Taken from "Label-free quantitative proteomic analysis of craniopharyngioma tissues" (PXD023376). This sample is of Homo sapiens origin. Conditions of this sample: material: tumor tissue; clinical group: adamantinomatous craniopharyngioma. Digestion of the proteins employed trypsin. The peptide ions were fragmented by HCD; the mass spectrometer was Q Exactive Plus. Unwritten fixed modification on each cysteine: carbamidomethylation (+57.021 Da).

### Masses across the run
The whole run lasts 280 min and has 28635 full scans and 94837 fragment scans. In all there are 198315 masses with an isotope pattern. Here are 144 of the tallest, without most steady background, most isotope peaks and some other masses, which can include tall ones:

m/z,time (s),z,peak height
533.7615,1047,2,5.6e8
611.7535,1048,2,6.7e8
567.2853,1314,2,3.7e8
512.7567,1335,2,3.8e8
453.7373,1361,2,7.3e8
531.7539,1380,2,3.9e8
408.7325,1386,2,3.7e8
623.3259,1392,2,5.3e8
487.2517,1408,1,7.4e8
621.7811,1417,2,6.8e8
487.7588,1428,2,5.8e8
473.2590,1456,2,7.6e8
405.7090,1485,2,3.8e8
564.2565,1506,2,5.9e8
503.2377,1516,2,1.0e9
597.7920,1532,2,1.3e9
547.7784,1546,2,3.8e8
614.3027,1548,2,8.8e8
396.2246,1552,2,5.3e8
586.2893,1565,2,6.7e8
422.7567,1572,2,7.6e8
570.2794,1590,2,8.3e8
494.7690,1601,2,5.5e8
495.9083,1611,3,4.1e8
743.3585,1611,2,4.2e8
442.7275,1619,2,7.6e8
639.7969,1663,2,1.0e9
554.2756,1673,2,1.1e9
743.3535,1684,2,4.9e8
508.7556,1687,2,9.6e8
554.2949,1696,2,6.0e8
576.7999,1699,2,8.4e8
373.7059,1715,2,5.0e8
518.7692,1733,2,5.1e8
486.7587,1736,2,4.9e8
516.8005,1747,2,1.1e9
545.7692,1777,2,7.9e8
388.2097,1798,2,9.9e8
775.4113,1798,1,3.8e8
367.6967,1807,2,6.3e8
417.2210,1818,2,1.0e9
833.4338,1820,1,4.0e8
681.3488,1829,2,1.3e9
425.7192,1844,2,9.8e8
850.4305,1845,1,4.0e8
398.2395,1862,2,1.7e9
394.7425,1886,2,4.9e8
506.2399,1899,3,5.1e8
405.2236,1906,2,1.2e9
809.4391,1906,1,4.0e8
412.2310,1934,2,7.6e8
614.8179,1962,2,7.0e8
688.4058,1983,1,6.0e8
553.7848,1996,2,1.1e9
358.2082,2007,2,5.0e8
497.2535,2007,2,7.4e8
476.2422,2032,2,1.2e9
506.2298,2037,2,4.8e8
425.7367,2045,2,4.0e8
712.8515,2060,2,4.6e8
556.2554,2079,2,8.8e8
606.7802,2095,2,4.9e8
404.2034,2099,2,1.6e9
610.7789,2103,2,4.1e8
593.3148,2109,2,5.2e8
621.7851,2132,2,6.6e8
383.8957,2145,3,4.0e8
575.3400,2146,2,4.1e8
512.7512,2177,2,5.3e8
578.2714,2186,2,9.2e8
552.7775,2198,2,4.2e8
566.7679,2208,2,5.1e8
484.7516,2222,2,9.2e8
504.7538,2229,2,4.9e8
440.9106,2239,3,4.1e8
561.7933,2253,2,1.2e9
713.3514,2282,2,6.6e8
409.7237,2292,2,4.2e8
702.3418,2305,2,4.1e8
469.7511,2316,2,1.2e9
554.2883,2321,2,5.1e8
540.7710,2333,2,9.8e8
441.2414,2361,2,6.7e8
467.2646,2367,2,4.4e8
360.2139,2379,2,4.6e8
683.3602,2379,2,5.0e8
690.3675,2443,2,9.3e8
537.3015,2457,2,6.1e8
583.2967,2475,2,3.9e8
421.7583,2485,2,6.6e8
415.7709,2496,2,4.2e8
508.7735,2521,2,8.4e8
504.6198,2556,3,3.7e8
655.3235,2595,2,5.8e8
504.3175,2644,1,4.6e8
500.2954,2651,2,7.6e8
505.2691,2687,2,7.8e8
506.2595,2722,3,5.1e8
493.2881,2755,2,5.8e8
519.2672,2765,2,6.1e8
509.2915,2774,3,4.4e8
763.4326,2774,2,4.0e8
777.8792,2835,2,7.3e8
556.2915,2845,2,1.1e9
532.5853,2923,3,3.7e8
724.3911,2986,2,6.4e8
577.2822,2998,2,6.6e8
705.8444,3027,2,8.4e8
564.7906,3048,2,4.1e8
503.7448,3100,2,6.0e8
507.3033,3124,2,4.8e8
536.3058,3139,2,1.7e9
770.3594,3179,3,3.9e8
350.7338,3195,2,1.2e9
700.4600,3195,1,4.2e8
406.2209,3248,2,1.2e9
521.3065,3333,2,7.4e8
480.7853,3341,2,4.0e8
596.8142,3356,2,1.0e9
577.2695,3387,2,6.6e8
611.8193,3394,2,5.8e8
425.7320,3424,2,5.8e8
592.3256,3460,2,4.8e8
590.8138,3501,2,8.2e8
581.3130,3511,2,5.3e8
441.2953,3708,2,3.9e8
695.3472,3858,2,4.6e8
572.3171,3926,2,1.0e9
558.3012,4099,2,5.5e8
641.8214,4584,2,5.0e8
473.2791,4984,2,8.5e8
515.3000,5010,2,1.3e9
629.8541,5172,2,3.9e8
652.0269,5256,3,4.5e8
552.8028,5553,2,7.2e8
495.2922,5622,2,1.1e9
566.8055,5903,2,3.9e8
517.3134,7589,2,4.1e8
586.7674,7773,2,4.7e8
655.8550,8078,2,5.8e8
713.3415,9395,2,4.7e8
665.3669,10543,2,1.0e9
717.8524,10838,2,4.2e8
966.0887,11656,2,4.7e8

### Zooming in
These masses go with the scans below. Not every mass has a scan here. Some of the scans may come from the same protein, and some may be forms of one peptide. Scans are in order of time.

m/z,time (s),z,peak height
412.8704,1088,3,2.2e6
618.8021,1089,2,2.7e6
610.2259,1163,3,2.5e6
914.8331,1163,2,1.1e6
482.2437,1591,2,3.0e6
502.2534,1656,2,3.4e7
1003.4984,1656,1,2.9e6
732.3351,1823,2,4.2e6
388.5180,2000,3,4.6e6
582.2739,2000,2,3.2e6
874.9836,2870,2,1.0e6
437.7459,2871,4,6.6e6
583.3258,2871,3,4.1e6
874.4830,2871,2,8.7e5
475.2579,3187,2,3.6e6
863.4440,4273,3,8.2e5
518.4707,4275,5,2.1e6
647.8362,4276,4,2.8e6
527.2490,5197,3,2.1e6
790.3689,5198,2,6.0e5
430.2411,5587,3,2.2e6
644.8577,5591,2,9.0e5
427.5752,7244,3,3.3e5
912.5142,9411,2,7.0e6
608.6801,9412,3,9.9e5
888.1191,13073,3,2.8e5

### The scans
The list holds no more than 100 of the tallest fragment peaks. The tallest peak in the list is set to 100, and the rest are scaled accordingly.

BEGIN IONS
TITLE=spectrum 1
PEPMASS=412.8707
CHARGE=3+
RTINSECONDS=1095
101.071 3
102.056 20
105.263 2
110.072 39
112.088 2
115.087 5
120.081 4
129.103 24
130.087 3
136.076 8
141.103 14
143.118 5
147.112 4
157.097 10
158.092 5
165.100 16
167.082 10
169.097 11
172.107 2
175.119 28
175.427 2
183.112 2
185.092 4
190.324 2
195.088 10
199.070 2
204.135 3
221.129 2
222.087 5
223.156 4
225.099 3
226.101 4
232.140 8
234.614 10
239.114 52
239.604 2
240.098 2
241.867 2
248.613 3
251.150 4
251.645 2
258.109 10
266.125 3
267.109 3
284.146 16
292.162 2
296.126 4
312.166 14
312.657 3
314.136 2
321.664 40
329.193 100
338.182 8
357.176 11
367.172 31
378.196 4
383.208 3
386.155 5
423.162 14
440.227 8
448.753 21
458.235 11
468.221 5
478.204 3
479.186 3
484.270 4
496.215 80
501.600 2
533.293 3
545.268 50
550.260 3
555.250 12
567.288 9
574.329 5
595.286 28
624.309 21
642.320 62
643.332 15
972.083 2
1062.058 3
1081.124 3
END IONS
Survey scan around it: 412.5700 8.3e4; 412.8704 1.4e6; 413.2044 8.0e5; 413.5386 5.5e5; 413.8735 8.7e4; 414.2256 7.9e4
Sequences that fit:
1) THQEVPSEPGR 99%
Matched peaks:
175.119,y1 +R
232.140,y2 +G
329.193,y3 +P
165.100,y3^2+
458.235,y4 +E
545.268,y5 +S
642.320,y6 +P
321.664,y6^2+
239.114,b2 +TH
367.172,b3 +Q
496.215,b4 +E
248.613,b4^2+
595.286,b5 +V
158.092,y1-NH3
312.166,y3-NH3
440.227,y4-H2O
624.309,y6-H2O
312.657,y6-H2O^2+
478.204,b4-H2O
479.186,b4-NH3
239.604,b4-H2O^2+
240.098,b4-NH3^2+
468.221,a4
567.288,a5
157.097,int(PS-CO)
167.082,int(PS-H2O)
185.092,int(PS)
258.109,int(QE)
266.125,int(HQ)
296.126,int(PSE-H2O)
314.136,int(PSE)
357.176,int(QEV)
101.071,imm Q
102.056,imm E
110.072,imm H
112.088,imm R-NH3

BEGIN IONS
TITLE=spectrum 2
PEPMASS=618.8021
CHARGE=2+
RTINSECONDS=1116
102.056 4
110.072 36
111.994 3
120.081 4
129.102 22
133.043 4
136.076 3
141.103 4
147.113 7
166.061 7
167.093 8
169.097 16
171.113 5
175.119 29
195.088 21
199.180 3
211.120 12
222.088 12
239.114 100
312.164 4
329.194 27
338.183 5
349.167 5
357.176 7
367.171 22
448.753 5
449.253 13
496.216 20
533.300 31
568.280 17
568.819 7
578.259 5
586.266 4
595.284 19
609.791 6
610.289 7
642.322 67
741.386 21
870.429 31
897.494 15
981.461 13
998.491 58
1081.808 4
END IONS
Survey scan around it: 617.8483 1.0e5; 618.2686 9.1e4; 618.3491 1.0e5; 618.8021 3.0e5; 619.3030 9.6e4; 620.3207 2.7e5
The same neutral mass as scan 1, at another charge and at about the same time. Recurring here: scan 1's b2, b3, b4, b5, y1, y3 and y6.
Sequences that fit:
1) THQEVPSEPGR 99%
Matched peaks:
175.119,y1 +R
329.194,y3 +PG
642.322,y6 +PSE
741.386,y7 +V
870.429,y8 +E
998.491,y9 +Q
568.280,y10^2+ +H
239.114,b2 +TH
367.171,b3 +Q
496.216,b4 +E
595.284,b5 +V
312.164,y3-NH3
981.461,y9-NH3
349.167,b3-H2O
578.259,b5-NH3
211.120,a2
609.791,parent-H2O^2+
610.289,parent-NH3^2+
357.176,int(QEV)
102.056,imm E
110.072,imm H

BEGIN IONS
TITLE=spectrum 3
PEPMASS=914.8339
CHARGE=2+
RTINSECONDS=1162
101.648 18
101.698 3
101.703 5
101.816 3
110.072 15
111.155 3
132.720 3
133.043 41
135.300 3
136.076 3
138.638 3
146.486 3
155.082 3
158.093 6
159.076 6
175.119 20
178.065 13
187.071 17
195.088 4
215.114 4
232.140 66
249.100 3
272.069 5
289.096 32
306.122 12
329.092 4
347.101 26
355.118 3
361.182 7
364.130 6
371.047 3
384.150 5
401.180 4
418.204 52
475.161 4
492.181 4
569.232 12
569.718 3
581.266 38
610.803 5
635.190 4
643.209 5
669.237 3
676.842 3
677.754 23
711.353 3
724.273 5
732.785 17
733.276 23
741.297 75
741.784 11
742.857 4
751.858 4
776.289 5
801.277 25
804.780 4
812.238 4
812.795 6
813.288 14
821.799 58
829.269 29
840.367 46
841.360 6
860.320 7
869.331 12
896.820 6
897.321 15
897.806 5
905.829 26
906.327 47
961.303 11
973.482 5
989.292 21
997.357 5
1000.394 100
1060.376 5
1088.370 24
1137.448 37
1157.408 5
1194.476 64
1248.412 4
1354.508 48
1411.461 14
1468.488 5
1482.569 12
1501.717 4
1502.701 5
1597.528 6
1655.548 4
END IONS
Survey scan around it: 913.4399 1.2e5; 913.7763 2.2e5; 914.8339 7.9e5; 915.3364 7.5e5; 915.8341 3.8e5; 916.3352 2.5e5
Sequences that fit:
1) GECQCGHCVCYGEGR 99%
Matched peaks:
175.119,y1 +R
232.140,y2 +G
361.182,y3 +E
418.204,y4 +G
581.266,y5 +Y
741.297,y6 +C
840.367,y7 +V
1000.394,y8 +C
1137.448,y9 +H
569.232,y9^2+
1194.476,y10 +G
1354.508,y11 +C
677.754,y11^2+
1482.569,y12 +Q
741.784,y12^2+
821.799,y13^2+ +C
187.071,b2 +GE
347.101,b3 +C
475.161,b4 +Q
635.190,b5 +C
829.269,b7 +GH
989.292,b8 +C
1088.370,b9 +V
1411.461,b11 +CY
1468.488,b12 +G
1597.528,b13 +E
158.093,y1-NH3
215.114,y2-NH3
401.180,y4-NH3
724.273,y6-NH3
732.785,y12-H2O^2+
733.276,y12-NH3^2+
812.795,y13-H2O^2+
813.288,y13-NH3^2+
329.092,b3-H2O
812.238,b7-NH3
159.076,a2
801.277,a7
961.303,a8
1060.376,a9
905.829,parent-H2O^2+
906.327,parent-NH3^2+
195.088,int(GH)
289.096,int(CQ)
355.118,int(CGH)
110.072,imm H
133.043,imm C(cam)
136.076,imm Y

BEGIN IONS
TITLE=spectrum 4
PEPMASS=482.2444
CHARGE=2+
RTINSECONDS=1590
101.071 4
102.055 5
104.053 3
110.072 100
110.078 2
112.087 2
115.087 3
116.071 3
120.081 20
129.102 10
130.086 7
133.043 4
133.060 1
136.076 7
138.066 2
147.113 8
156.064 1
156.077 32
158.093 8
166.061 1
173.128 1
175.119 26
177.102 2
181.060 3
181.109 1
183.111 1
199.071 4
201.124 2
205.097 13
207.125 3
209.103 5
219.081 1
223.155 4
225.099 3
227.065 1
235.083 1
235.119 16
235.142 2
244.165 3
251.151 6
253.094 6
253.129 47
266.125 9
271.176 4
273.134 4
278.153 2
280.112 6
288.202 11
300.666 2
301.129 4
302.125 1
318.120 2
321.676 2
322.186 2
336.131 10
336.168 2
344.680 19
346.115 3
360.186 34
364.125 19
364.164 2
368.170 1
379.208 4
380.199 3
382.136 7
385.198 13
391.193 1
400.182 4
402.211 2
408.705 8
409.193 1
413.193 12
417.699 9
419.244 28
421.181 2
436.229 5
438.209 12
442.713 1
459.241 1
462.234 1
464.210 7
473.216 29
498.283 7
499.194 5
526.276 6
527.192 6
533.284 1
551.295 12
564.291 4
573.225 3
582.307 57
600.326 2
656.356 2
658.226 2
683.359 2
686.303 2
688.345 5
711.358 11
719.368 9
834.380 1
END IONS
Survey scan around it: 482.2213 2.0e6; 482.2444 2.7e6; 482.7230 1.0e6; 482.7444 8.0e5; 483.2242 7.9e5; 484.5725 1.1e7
Sequences that fit:
1) FGAHLGQPH 99%
Matched peaks:
156.077,y1 +H
253.129,y2 +P
438.209,y4 +GQ
551.295,y5 +L
344.680,y6^2+ +H
380.199,y7^2+ +A
408.705,y8^2+ +G
205.097,b2 +FG
413.193,b4 +AH
526.276,b5 +L
711.358,b7 +GQ
138.066,y1-H2O
235.119,y2-H2O
364.164,y3-NH3
421.181,y4-NH3
336.168,y6-NH3^2+
177.102,a2
385.198,a4
498.283,a5
683.359,a7
266.125,int(GAH)
322.186,int(AHL)
379.208,int(GAHL)
436.229,int(HLGQ)
101.071,imm Q
110.072,imm H
120.081,imm F

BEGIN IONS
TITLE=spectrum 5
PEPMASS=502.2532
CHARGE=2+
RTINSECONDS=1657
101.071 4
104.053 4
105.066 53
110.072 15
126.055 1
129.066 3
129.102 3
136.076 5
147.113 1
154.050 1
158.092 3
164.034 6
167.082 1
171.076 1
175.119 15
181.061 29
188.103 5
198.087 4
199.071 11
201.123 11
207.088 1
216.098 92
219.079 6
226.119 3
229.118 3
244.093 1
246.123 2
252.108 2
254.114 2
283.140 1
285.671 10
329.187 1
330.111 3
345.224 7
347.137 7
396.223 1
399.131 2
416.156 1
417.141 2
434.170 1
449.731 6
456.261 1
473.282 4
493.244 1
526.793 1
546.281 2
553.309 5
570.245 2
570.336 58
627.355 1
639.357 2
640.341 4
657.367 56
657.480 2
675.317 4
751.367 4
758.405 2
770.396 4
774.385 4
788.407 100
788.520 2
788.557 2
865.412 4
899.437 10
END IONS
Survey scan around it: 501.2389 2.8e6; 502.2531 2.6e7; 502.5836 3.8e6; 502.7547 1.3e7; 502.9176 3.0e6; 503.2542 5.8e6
Sequences that fit:
1) SQMSPQGLR 99%
Matched peaks:
175.119,y1 +R
345.224,y3 +GL
473.282,y4 +Q
570.336,y5 +P
285.671,y5^2+
657.367,y6 +S
329.187,y6^2+
788.407,y7 +M
216.098,b2 +SQ
347.137,b3 +M
434.170,b4 +S
158.092,y1-NH3
456.261,y4-NH3
553.309,y5-NH3
639.357,y6-H2O
640.341,y6-NH3
770.396,y7-H2O
899.437,y8-NH3
449.731,y8-H2O^2+
198.087,b2-H2O
199.071,b2-NH3
330.111,b3-NH3
416.156,b4-H2O
417.141,b4-NH3
188.103,a2
493.244,parent-H2O^2+
219.079,int(MS)
226.119,int(PQ)
283.140,int(PQG)
396.223,int(PQGL)
101.071,imm Q
104.053,imm M

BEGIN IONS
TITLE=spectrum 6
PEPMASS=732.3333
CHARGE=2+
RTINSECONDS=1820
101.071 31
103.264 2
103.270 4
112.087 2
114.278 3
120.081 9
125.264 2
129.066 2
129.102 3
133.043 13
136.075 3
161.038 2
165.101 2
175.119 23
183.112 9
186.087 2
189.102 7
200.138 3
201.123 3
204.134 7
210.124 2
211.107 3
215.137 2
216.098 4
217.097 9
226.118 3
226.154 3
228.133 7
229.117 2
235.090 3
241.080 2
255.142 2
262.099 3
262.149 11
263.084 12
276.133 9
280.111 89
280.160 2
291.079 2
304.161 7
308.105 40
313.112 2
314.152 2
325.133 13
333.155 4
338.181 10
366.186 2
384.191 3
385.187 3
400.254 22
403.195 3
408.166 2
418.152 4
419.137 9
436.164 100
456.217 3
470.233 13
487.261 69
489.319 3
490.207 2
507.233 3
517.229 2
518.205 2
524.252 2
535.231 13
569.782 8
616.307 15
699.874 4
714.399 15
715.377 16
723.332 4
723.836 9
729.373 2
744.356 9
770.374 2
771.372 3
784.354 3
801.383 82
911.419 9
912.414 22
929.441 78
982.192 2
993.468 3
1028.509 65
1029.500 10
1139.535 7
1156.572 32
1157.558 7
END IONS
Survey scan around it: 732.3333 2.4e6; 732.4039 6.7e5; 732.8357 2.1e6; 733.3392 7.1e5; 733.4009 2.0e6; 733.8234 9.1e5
Sequences that fit:
1) CFQVQGQEPQSR 90%
Matched peaks:
175.119,y1 +R
262.149,y2 +S
487.261,y4 +PQ
616.307,y5 +E
744.356,y6 +Q
801.383,y7 +G
929.441,y8 +Q
1028.509,y9 +V
1156.572,y10 +Q
308.105,b2 +CF
436.164,b3 +Q
535.231,b4 +V
470.233,y4-NH3
784.354,y7-NH3
912.414,y8-NH3
456.217,y8-H2O^2+
1139.535,y10-NH3
569.782,y10-H2O^2+
418.152,b3-H2O
419.137,b3-NH3
518.205,b4-NH3
133.043,a1
280.111,a2
408.166,a3
507.233,a4
723.332,parent-H2O^2+
186.087,int(QG)
200.138,int(QV-CO)
216.098,int(QS)
226.118,int(PQ)
228.133,int(QV)
276.133,int(FQ)
101.071,imm Q
112.087,imm R-NH3
120.081,imm F

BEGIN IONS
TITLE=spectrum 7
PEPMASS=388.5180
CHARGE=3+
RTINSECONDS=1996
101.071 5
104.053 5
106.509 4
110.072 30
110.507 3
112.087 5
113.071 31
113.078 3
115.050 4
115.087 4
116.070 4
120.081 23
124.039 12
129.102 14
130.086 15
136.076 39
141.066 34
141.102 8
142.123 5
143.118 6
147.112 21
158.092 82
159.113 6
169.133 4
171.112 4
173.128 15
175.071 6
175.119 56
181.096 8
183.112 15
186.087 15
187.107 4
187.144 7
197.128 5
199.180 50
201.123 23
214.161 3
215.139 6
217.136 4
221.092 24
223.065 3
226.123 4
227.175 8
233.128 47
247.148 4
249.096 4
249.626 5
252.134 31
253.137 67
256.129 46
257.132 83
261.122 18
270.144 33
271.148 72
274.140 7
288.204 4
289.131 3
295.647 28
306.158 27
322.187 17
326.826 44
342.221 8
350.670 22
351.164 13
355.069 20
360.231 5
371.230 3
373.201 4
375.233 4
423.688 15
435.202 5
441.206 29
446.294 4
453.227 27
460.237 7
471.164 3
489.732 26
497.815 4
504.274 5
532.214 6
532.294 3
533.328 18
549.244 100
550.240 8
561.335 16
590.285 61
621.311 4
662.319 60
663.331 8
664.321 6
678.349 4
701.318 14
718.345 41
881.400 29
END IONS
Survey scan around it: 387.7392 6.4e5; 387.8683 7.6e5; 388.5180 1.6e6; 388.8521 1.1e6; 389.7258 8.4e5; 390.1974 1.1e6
Sequences that fit:
1) NAPYQHMFR 99%
Matched peaks:
175.119,y1 +R
322.187,y2 +F
453.227,y3 +M
590.285,y4 +H
295.647,y4^2+
718.345,y5 +Q
881.400,y6 +Y
441.206,y6^2+
489.732,y7^2+ +P
326.826,y7^3+
186.087,b2 +NA
701.318,y5-NH3
351.164,y5-NH3^2+
158.092,a2
101.071,imm Q
104.053,imm M
110.072,imm H
112.087,imm R-NH3
120.081,imm F
136.076,imm Y

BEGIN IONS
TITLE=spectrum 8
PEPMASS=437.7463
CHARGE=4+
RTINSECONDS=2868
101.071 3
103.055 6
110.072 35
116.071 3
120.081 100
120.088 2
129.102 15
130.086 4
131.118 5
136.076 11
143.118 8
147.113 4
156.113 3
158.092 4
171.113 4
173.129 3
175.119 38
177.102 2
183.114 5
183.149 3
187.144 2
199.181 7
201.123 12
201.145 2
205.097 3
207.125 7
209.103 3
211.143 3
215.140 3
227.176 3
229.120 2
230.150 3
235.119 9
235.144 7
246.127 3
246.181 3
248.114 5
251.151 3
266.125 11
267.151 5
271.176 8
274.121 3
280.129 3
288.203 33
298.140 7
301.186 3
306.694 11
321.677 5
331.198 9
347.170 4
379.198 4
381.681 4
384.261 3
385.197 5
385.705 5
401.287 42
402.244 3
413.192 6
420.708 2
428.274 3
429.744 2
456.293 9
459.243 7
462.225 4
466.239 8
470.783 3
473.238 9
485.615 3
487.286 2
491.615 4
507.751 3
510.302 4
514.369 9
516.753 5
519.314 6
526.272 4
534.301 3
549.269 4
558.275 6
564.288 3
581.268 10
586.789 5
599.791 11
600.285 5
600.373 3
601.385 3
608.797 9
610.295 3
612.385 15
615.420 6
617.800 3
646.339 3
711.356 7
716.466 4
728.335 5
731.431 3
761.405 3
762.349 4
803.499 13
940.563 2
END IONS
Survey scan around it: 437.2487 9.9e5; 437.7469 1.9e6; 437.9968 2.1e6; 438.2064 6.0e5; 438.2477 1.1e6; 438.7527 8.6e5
Against scan 4, this peptide measures about 784.48 Da heavier. The peaks in common include scan 4's b2, b4, b5 and b7. Shifted by that mass: that scan's y1 to 940.563 (y8 here).
Sequences that fit:
1) FGAHLGQPHSTTIIIR 99%
Matched peaks:
175.119,y1 +R
288.203,y2 +I
401.287,y3 +I
201.145,y3^2+
514.369,y4 +I
615.420,y5 +T
716.466,y6 +T
803.499,y7 +S
940.563,y8 +H
470.783,y8^2+
519.314,y9^2+ +P
491.615,y13^3+
534.301,y15^3+ +GA
205.097,b2 +FG
413.192,b4 +AH
526.272,b5 +L
711.356,b7 +GQ
473.238,b9^2+ +PH
516.753,b10^2+ +S
617.800,b12^2+ +TT
158.092,y1-NH3
271.176,y2-NH3
384.261,y3-NH3
510.302,y9-H2O^2+
507.751,b10-H2O^2+
558.275,b11-H2O^2+
608.797,b12-H2O^2+
177.102,a2
385.197,a4
143.118,int(LG-CO)
171.113,int(LG)
187.144,int(TI-CO)
199.181,int(II-CO)
207.125,int(PH-CO)
209.103,int(AH)
215.140,int(TI)
227.176,int(II)
235.119,int(PH)
251.151,int(HL)
266.125,int(GAH)
101.071,imm Q
110.072,imm H
120.081,imm F

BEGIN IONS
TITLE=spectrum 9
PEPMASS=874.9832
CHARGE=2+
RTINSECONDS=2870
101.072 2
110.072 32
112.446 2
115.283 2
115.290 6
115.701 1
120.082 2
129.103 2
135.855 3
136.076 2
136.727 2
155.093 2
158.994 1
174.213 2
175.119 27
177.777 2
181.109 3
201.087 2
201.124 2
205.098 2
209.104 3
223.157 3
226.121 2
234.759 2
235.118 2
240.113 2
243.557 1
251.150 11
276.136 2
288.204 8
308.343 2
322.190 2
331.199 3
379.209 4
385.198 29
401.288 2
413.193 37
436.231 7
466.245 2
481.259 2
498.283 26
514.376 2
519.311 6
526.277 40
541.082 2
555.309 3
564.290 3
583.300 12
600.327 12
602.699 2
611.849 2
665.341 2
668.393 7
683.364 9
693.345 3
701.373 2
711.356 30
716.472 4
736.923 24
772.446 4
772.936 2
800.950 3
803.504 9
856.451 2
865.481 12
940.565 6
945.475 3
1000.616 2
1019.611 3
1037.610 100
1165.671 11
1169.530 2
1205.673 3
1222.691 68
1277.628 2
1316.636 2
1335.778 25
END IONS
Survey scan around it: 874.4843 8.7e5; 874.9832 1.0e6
Sequences that fit:
1) FGAHLGQPHSTTIIIR isolated at M+1 99%
Matched peaks:
175.119,y1 +R
288.204,y2 +I
401.288,y3 +I
514.376,y4 +I
716.472,y6 +TT
803.504,y7 +S
940.565,y8 +H
1037.610,y9 +P
519.311,y9^2+
1165.671,y10 +Q
1222.691,y11 +G
611.849,y11^2+
1335.778,y12 +L
668.393,y12^2+
736.923,y13^2+ +H
772.446,y14^2+ +A
800.950,y15^2+ +G
205.098,b2 +FG
276.136,b3 +A
413.193,b4 +H
526.277,b5 +L
583.300,b6 +G
711.356,b7 +Q
945.475,b9 +PH
1019.611,y9-H2O
1205.673,y11-NH3
693.345,b7-H2O
665.341,b13-H2O^2+
385.198,a4
498.283,a5
555.309,a6
683.364,a7
865.481,parent-H2O^2+
181.109,int(AH-CO)
209.104,int(AH)
223.157,int(HL-CO)
226.121,int(QP)
235.118,int(PH)
251.150,int(HL)
322.190,int(AHL)
379.209,int(GAHL)
436.231,int(HLGQ)
101.072,imm Q
110.072,imm H
120.082,imm F

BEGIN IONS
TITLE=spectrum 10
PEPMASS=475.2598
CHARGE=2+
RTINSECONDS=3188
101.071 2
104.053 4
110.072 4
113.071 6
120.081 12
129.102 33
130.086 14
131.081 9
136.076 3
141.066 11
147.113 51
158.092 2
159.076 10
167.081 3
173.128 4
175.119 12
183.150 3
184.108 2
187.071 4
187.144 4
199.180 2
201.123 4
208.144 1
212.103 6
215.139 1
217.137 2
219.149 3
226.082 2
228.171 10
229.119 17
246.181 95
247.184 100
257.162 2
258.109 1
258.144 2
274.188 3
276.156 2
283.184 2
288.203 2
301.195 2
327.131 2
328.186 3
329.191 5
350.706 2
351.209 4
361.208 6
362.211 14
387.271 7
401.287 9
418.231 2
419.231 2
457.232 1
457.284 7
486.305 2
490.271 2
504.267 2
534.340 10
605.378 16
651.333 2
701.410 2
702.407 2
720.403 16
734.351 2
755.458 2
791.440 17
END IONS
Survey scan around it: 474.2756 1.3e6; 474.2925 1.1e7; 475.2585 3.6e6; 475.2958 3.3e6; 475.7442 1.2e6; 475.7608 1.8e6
Sequences that fit:
1) GTADAFIVR 99%
Matched peaks:
175.119,y1 +R
274.188,y2 +V
387.271,y3 +I
534.340,y4 +F
605.378,y5 +A
720.403,y6 +D
791.440,y7 +A
159.076,b2 +GT
158.092,y1-NH3
257.162,y2-NH3
141.066,b2-H2O
212.103,b3-H2O
327.131,b4-H2O
131.081,a2
258.109,int(ADA)
120.081,imm F

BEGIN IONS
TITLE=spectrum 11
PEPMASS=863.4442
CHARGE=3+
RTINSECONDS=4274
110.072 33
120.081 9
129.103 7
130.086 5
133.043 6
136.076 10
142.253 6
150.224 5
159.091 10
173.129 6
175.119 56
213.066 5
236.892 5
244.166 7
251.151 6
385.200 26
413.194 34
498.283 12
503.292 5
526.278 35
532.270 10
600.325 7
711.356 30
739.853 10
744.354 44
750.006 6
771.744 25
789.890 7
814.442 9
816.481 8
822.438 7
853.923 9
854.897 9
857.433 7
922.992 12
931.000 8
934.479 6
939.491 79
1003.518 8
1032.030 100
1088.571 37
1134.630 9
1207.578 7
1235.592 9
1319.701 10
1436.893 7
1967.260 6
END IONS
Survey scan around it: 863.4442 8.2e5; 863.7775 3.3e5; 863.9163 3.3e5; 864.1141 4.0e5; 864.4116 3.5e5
Against scan 8, the neutral mass is about 840.35 Da heavier. Shared peaks include that scan's b4, b5, b7 and y1. Shifted by that mass, divided by the ion's charge: that scan's y9^2+ to 939.491 (y16^2+ here).
Sequences that fit:
1) FGAHLGQPHSTTIIIRDPDELDR 90%
Matched peaks:
175.119,y1 +R
532.270,y4 +ELD
744.354,y6 +PD
822.438,y14^2+
939.491,y16^2+ +PH
1003.518,y17^2+ +Q
1032.030,y18^2+ +G
1088.571,y19^2+ +L
413.194,b4
526.278,b5 +L
711.356,b7 +GQ
922.992,b17^2+
385.200,a4
498.283,a5
251.151,int(HL)
110.072,imm H
120.081,imm F

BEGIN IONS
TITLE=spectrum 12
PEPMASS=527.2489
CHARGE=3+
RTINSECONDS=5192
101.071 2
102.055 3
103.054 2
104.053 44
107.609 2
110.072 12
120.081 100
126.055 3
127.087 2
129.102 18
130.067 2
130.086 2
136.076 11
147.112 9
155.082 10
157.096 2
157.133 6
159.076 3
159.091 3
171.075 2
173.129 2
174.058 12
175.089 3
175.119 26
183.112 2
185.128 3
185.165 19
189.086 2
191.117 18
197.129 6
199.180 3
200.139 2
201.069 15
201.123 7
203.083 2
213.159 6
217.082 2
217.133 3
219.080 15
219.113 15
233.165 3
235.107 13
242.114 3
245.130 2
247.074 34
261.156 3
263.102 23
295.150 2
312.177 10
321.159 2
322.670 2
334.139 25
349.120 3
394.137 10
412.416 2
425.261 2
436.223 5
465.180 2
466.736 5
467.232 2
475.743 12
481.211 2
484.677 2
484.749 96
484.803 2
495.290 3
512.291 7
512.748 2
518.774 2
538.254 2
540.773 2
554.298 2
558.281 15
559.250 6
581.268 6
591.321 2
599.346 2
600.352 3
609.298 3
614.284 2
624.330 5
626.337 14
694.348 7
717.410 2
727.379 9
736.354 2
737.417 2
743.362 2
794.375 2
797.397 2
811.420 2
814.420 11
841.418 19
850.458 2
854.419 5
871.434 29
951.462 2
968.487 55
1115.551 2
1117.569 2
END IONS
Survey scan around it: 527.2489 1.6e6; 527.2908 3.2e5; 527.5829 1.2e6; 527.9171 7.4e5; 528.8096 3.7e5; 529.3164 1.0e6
Sequences that fit:
1) MDFAFPGSTNSLHR 99%
Matched peaks:
175.119,y1 +R
312.177,y2 +H
425.261,y3 +L
512.291,y4 +S
626.337,y5 +N
727.379,y6 +T
814.420,y7 +S
871.434,y8 +G
436.223,y8^2+
968.487,y9 +P
484.749,y9^2+
1115.551,y10 +F
558.281,y10^2+
247.074,b2 +MD
394.137,b3 +F
465.180,b4 +A
295.150,y2-NH3
797.397,y7-NH3
854.419,y8-NH3
951.462,y9-NH3
475.743,y9-H2O^2+
219.080,a2
127.087,int(PG-CO)
155.082,int(PG)
171.075,int(ST-H2O)
173.129,int(SL-CO)
183.112,int(SL-H2O)
189.086,int(ST)
191.117,int(FA-CO)
201.123,int(SL)
217.133,int(FP-CO)
219.113,int(FA)
235.107,int(DF-CO)
242.114,int(PGS)
245.130,int(FP)
263.102,int(DF)
334.139,int(DFA)
104.053,imm M
110.072,imm H
120.081,imm F

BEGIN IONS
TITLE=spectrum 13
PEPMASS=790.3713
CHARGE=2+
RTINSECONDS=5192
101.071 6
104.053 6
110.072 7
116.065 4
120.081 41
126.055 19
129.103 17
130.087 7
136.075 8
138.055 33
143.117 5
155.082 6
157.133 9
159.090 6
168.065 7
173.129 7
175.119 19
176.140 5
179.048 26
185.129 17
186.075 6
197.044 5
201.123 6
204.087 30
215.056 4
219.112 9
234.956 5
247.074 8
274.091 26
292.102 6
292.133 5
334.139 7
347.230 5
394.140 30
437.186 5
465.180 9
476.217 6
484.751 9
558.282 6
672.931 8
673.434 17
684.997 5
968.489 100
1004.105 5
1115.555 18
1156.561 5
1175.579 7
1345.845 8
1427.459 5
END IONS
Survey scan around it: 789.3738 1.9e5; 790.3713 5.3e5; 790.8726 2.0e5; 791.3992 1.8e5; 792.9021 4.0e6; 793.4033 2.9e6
The same neutral mass as scan 12, in a different charge state and at about the same time. Recurring here: scan 12's b2, b3, b4, y1, y9, y9^2+, y10 and y10^2+.
Sequences that fit:
1) MDFAFPGSTNSLHR 90%
Matched peaks:
175.119,y1 +R
968.489,y9
484.751,y9^2+
1115.555,y10 +F
558.282,y10^2+
247.074,b2 +MD
394.140,b3 +F
465.180,b4 +A
437.186,a4
155.082,int(PG)
173.129,int(SL-CO)
201.123,int(SL)
219.112,int(FA)
334.139,int(DFA)
104.053,imm M
110.072,imm H
120.081,imm F

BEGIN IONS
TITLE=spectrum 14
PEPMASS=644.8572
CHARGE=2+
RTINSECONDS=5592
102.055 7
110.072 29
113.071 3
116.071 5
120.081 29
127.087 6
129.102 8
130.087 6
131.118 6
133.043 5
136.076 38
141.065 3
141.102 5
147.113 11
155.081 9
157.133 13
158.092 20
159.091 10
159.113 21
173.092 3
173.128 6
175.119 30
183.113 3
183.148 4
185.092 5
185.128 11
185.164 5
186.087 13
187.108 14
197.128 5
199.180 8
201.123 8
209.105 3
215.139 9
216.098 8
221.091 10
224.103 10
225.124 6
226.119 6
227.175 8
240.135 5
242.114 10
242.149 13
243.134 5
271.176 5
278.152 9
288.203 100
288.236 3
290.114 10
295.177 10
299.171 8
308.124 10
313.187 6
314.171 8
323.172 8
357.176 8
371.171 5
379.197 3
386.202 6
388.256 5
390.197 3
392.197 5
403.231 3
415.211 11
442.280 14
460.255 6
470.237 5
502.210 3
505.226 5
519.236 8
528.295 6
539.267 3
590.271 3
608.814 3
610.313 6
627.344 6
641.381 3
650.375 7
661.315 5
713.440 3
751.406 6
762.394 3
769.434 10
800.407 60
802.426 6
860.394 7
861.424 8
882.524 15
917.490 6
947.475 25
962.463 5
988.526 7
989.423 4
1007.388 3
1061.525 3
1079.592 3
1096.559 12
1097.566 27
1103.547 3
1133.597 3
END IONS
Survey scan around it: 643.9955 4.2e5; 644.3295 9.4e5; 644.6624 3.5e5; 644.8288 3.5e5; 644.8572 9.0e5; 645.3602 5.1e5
Sequences that fit:
1) YGSVIQLLHMK 99%
Matched peaks:
147.113,y1 +K
278.152,y2 +M
415.211,y3 +H
528.295,y4 +L
641.381,y5 +L
769.434,y6 +Q
882.524,y7 +I
221.091,b2 +YG
308.124,b3 +S
129.102,y1-H2O
130.087,y1-NH3
290.114,b3-H2O
110.072,imm H
136.076,imm Y

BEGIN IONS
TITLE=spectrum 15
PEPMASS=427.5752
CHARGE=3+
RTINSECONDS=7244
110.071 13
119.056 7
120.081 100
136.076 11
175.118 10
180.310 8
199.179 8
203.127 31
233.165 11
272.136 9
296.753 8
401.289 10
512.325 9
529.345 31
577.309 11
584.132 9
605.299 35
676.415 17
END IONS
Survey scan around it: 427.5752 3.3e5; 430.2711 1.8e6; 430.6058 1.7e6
Sequences that fit:
1) RDGYLFQLLR 99%
Matched peaks:
175.118,y1 +R
401.289,y3 +LL
529.345,y4 +Q
676.415,y5 +F
272.136,b2 +RD
605.299,b5 +GYL
512.325,y4-NH3
577.309,a5
120.081,imm F
136.076,imm Y

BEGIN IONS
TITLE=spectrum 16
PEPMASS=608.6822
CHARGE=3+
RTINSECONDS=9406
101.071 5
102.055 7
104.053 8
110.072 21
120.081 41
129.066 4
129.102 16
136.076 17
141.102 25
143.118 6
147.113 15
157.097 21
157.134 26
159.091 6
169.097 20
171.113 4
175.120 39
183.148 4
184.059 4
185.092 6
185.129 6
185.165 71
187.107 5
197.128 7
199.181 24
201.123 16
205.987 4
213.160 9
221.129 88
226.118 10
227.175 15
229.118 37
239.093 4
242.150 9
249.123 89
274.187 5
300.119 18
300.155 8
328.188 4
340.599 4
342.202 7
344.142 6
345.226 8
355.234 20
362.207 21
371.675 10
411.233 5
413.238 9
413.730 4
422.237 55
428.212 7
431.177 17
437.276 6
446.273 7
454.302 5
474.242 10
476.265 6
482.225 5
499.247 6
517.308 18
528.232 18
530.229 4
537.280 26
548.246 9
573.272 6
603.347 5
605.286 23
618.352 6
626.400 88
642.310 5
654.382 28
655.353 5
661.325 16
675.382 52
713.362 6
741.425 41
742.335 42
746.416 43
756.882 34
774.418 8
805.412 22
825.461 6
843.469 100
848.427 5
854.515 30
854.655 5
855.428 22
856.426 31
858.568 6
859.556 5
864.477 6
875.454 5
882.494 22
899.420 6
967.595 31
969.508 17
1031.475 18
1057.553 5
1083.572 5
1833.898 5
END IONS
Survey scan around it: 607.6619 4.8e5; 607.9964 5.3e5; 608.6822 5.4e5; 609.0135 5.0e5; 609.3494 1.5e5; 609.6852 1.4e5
Sequences that fit:
1) QLLVEAIDVPAGTATLGR 90%
Matched peaks:
175.120,y1 +R
345.226,y3 +LG
446.273,y4 +T
517.308,y5 +A
618.352,y6 +T
675.382,y7 +G
746.416,y8 +A
843.469,y9 +P
422.237,y9^2+
1057.553,y11 +DV
242.150,b2 +QL
355.234,b3 +L
454.302,b4 +V
654.382,b6 +EA
882.494,b8 +ID
825.461,y9-H2O
413.238,y9-H2O^2+
413.730,y9-NH3^2+
437.276,b4-NH3
864.477,b8-H2O
101.071,a1
226.118,int(PAG)
300.155,int(VEA)
328.188,int(IDV)
342.202,int(LVE)
102.055,imm E

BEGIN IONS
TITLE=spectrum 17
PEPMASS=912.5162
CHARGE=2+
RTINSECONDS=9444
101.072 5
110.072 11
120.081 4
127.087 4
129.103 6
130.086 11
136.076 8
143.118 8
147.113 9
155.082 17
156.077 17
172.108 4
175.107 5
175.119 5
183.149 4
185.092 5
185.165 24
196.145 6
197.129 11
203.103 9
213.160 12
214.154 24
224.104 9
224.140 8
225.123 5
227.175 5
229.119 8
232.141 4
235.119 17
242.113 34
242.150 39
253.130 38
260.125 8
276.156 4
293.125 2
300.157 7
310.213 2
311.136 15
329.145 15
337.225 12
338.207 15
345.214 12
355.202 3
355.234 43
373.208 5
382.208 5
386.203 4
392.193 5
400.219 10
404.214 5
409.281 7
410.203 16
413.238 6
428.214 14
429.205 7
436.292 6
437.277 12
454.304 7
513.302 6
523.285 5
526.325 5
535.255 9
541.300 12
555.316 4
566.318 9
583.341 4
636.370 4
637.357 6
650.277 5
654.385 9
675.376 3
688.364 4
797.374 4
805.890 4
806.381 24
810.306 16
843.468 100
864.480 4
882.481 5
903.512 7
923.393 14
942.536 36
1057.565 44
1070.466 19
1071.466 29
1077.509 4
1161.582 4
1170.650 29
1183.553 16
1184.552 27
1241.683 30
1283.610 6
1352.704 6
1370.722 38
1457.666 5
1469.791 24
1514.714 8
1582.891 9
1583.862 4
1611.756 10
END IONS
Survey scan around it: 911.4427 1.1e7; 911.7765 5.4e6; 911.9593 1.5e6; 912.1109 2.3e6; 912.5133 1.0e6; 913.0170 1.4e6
Same neutral mass as scan 16, at another charge. Shared peaks include scan 16's b3, b4, b6, b8, y1, y7, y9 and y11.
Sequences that fit:
1) QLLVEAIDVPAGTATLGR 99%
Matched peaks:
175.119,y1 +R
232.141,y2 +G
675.376,y7
843.468,y9 +PA
942.536,y10 +V
1057.565,y11 +D
1170.650,y12 +I
1241.683,y13 +A
1370.722,y14 +E
1469.791,y15 +V
1582.891,y16 +L
242.150,b2 +QL
355.234,b3 +L
454.304,b4 +V
583.341,b5 +E
654.385,b6 +A
882.481,b8 +ID
413.238,y9-H2O^2+
1352.704,y14-H2O
224.140,b2-H2O
225.123,b2-NH3
337.225,b3-H2O
338.207,b3-NH3
436.292,b4-H2O
437.277,b4-NH3
566.318,b5-NH3
636.370,b6-H2O
637.357,b6-NH3
864.480,b8-H2O
101.072,a1
214.154,a2
903.512,parent-H2O^2+
185.165,int(LV-CO)
197.129,int(VP)
213.160,int(LV)
227.175,int(LL)
229.119,int(VE)
300.157,int(VEA)

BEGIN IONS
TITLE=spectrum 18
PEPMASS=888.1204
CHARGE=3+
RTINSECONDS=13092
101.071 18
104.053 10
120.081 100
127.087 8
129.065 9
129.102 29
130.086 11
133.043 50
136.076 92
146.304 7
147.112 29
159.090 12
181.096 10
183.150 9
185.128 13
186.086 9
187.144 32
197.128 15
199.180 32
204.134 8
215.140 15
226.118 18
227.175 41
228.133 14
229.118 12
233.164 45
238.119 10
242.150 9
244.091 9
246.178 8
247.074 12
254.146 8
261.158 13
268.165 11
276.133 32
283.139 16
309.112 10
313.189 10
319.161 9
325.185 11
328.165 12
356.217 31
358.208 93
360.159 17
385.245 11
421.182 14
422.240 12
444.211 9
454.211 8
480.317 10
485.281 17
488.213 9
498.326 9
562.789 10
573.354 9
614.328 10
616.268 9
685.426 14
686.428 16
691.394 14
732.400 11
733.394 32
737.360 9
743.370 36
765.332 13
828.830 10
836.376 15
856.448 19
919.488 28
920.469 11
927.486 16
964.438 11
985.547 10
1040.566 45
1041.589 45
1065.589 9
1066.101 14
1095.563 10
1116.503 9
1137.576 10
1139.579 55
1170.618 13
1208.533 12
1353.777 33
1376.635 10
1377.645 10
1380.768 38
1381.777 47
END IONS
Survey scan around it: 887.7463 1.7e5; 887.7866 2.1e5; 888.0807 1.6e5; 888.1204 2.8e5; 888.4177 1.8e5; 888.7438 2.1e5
Sequences that fit:
1) TLLGIIDCVQGPPAM(ox)LQAYEDPGGK isolated at M+3 65%
2) TLLGIIDCVQGP(ox)PAMLQAYEDPGGK isolated at M+3 20%
3) TLLGIIDCVQGPP(ox)AMLQAYEDPGGK isolated at M+3 5%
Positional isomers that this scan does not fully resolve.
Matched peaks (best match):
147.112,y1 +K
204.134,y2 +G
261.158,y3 +G
358.208,y4 +P
765.332,y7 +YED
836.376,y8 +A
964.438,y9 +Q
215.140,b2 +TL
385.245,b4 +LG
498.326,b5 +I
985.547,b9
1170.618,b11 +QG
129.102,y1-H2O
130.086,y1-NH3
197.128,b2-H2O
480.317,b5-H2O
187.144,a2
283.139,int(QGP)
313.189,int(LQA)
101.071,imm Q
104.053,imm M
133.043,imm C(cam)
136.076,imm Y

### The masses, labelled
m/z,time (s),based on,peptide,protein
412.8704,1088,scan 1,THQEVPSEPGR,ITGB4
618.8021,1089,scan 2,THQEVPSEPGR,ITGB4
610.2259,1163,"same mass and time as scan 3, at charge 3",GECQCGHCVCYGEGR,ITGB4
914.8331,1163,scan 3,GECQCGHCVCYGEGR,ITGB4
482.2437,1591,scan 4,FGAHLGQPH,ITGB4
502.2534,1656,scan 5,SQMSPQGLR,ITGB4
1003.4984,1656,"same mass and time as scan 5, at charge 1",SQMSPQGLR,ITGB4
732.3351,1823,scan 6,CFQVQGQEPQSR,MRC2
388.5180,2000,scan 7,NAPYQHMFR,ITPR3
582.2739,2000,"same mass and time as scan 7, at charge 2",NAPYQHMFR,ITPR3
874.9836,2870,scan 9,FGAHLGQPHSTTIIIR isolated at M+1,ITGB4
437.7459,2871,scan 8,FGAHLGQPHSTTIIIR,ITGB4
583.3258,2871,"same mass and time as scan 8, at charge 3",FGAHLGQPHSTTIIIR,ITGB4
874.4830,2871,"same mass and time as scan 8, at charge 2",FGAHLGQPHSTTIIIR,ITGB4
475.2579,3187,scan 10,GTADAFIVR,IGF2R
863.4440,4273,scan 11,FGAHLGQPHSTTIIIRDPDELDR,ITGB4
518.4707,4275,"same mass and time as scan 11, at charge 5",FGAHLGQPHSTTIIIRDPDELDR,ITGB4
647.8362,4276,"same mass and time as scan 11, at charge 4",FGAHLGQPHSTTIIIRDPDELDR,ITGB4
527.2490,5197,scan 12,MDFAFPGSTNSLHR,ITGB4
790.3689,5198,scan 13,MDFAFPGSTNSLHR,ITGB4
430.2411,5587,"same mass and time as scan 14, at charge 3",YGSVIQLLHMK,ITPR3
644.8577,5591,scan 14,YGSVIQLLHMK,ITPR3
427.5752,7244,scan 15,RDGYLFQLLR,HRG
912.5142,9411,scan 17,QLLVEAIDVPAGTATLGR,ITGB4
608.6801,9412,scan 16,QLLVEAIDVPAGTATLGR,ITGB4
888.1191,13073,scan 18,TLLGIIDCVQGPPAM(ox)LQAYEDPGGK isolated at M+3 (site uncertain),ITPR3

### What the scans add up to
- Scans 1, 2, 3, 4, 5, 8, 9, 11, 12, 13, 16 and 17: 8 peptides of Integrin beta-4 (ITGB4, P16144). These scans cover residues 99-107, 516-530, 959-976, 1088-1110, 1215-1225 and 1447-1460 of its 1822 residues.
- Scans 7, 14 and 18: 3 peptides of Inositol 1,4,5-trisphosphate-gated calcium channel ITPR3 (ITPR3, Q14573). These scans cover residues 118-128, 546-554 and 887-911 of its 2671 residues.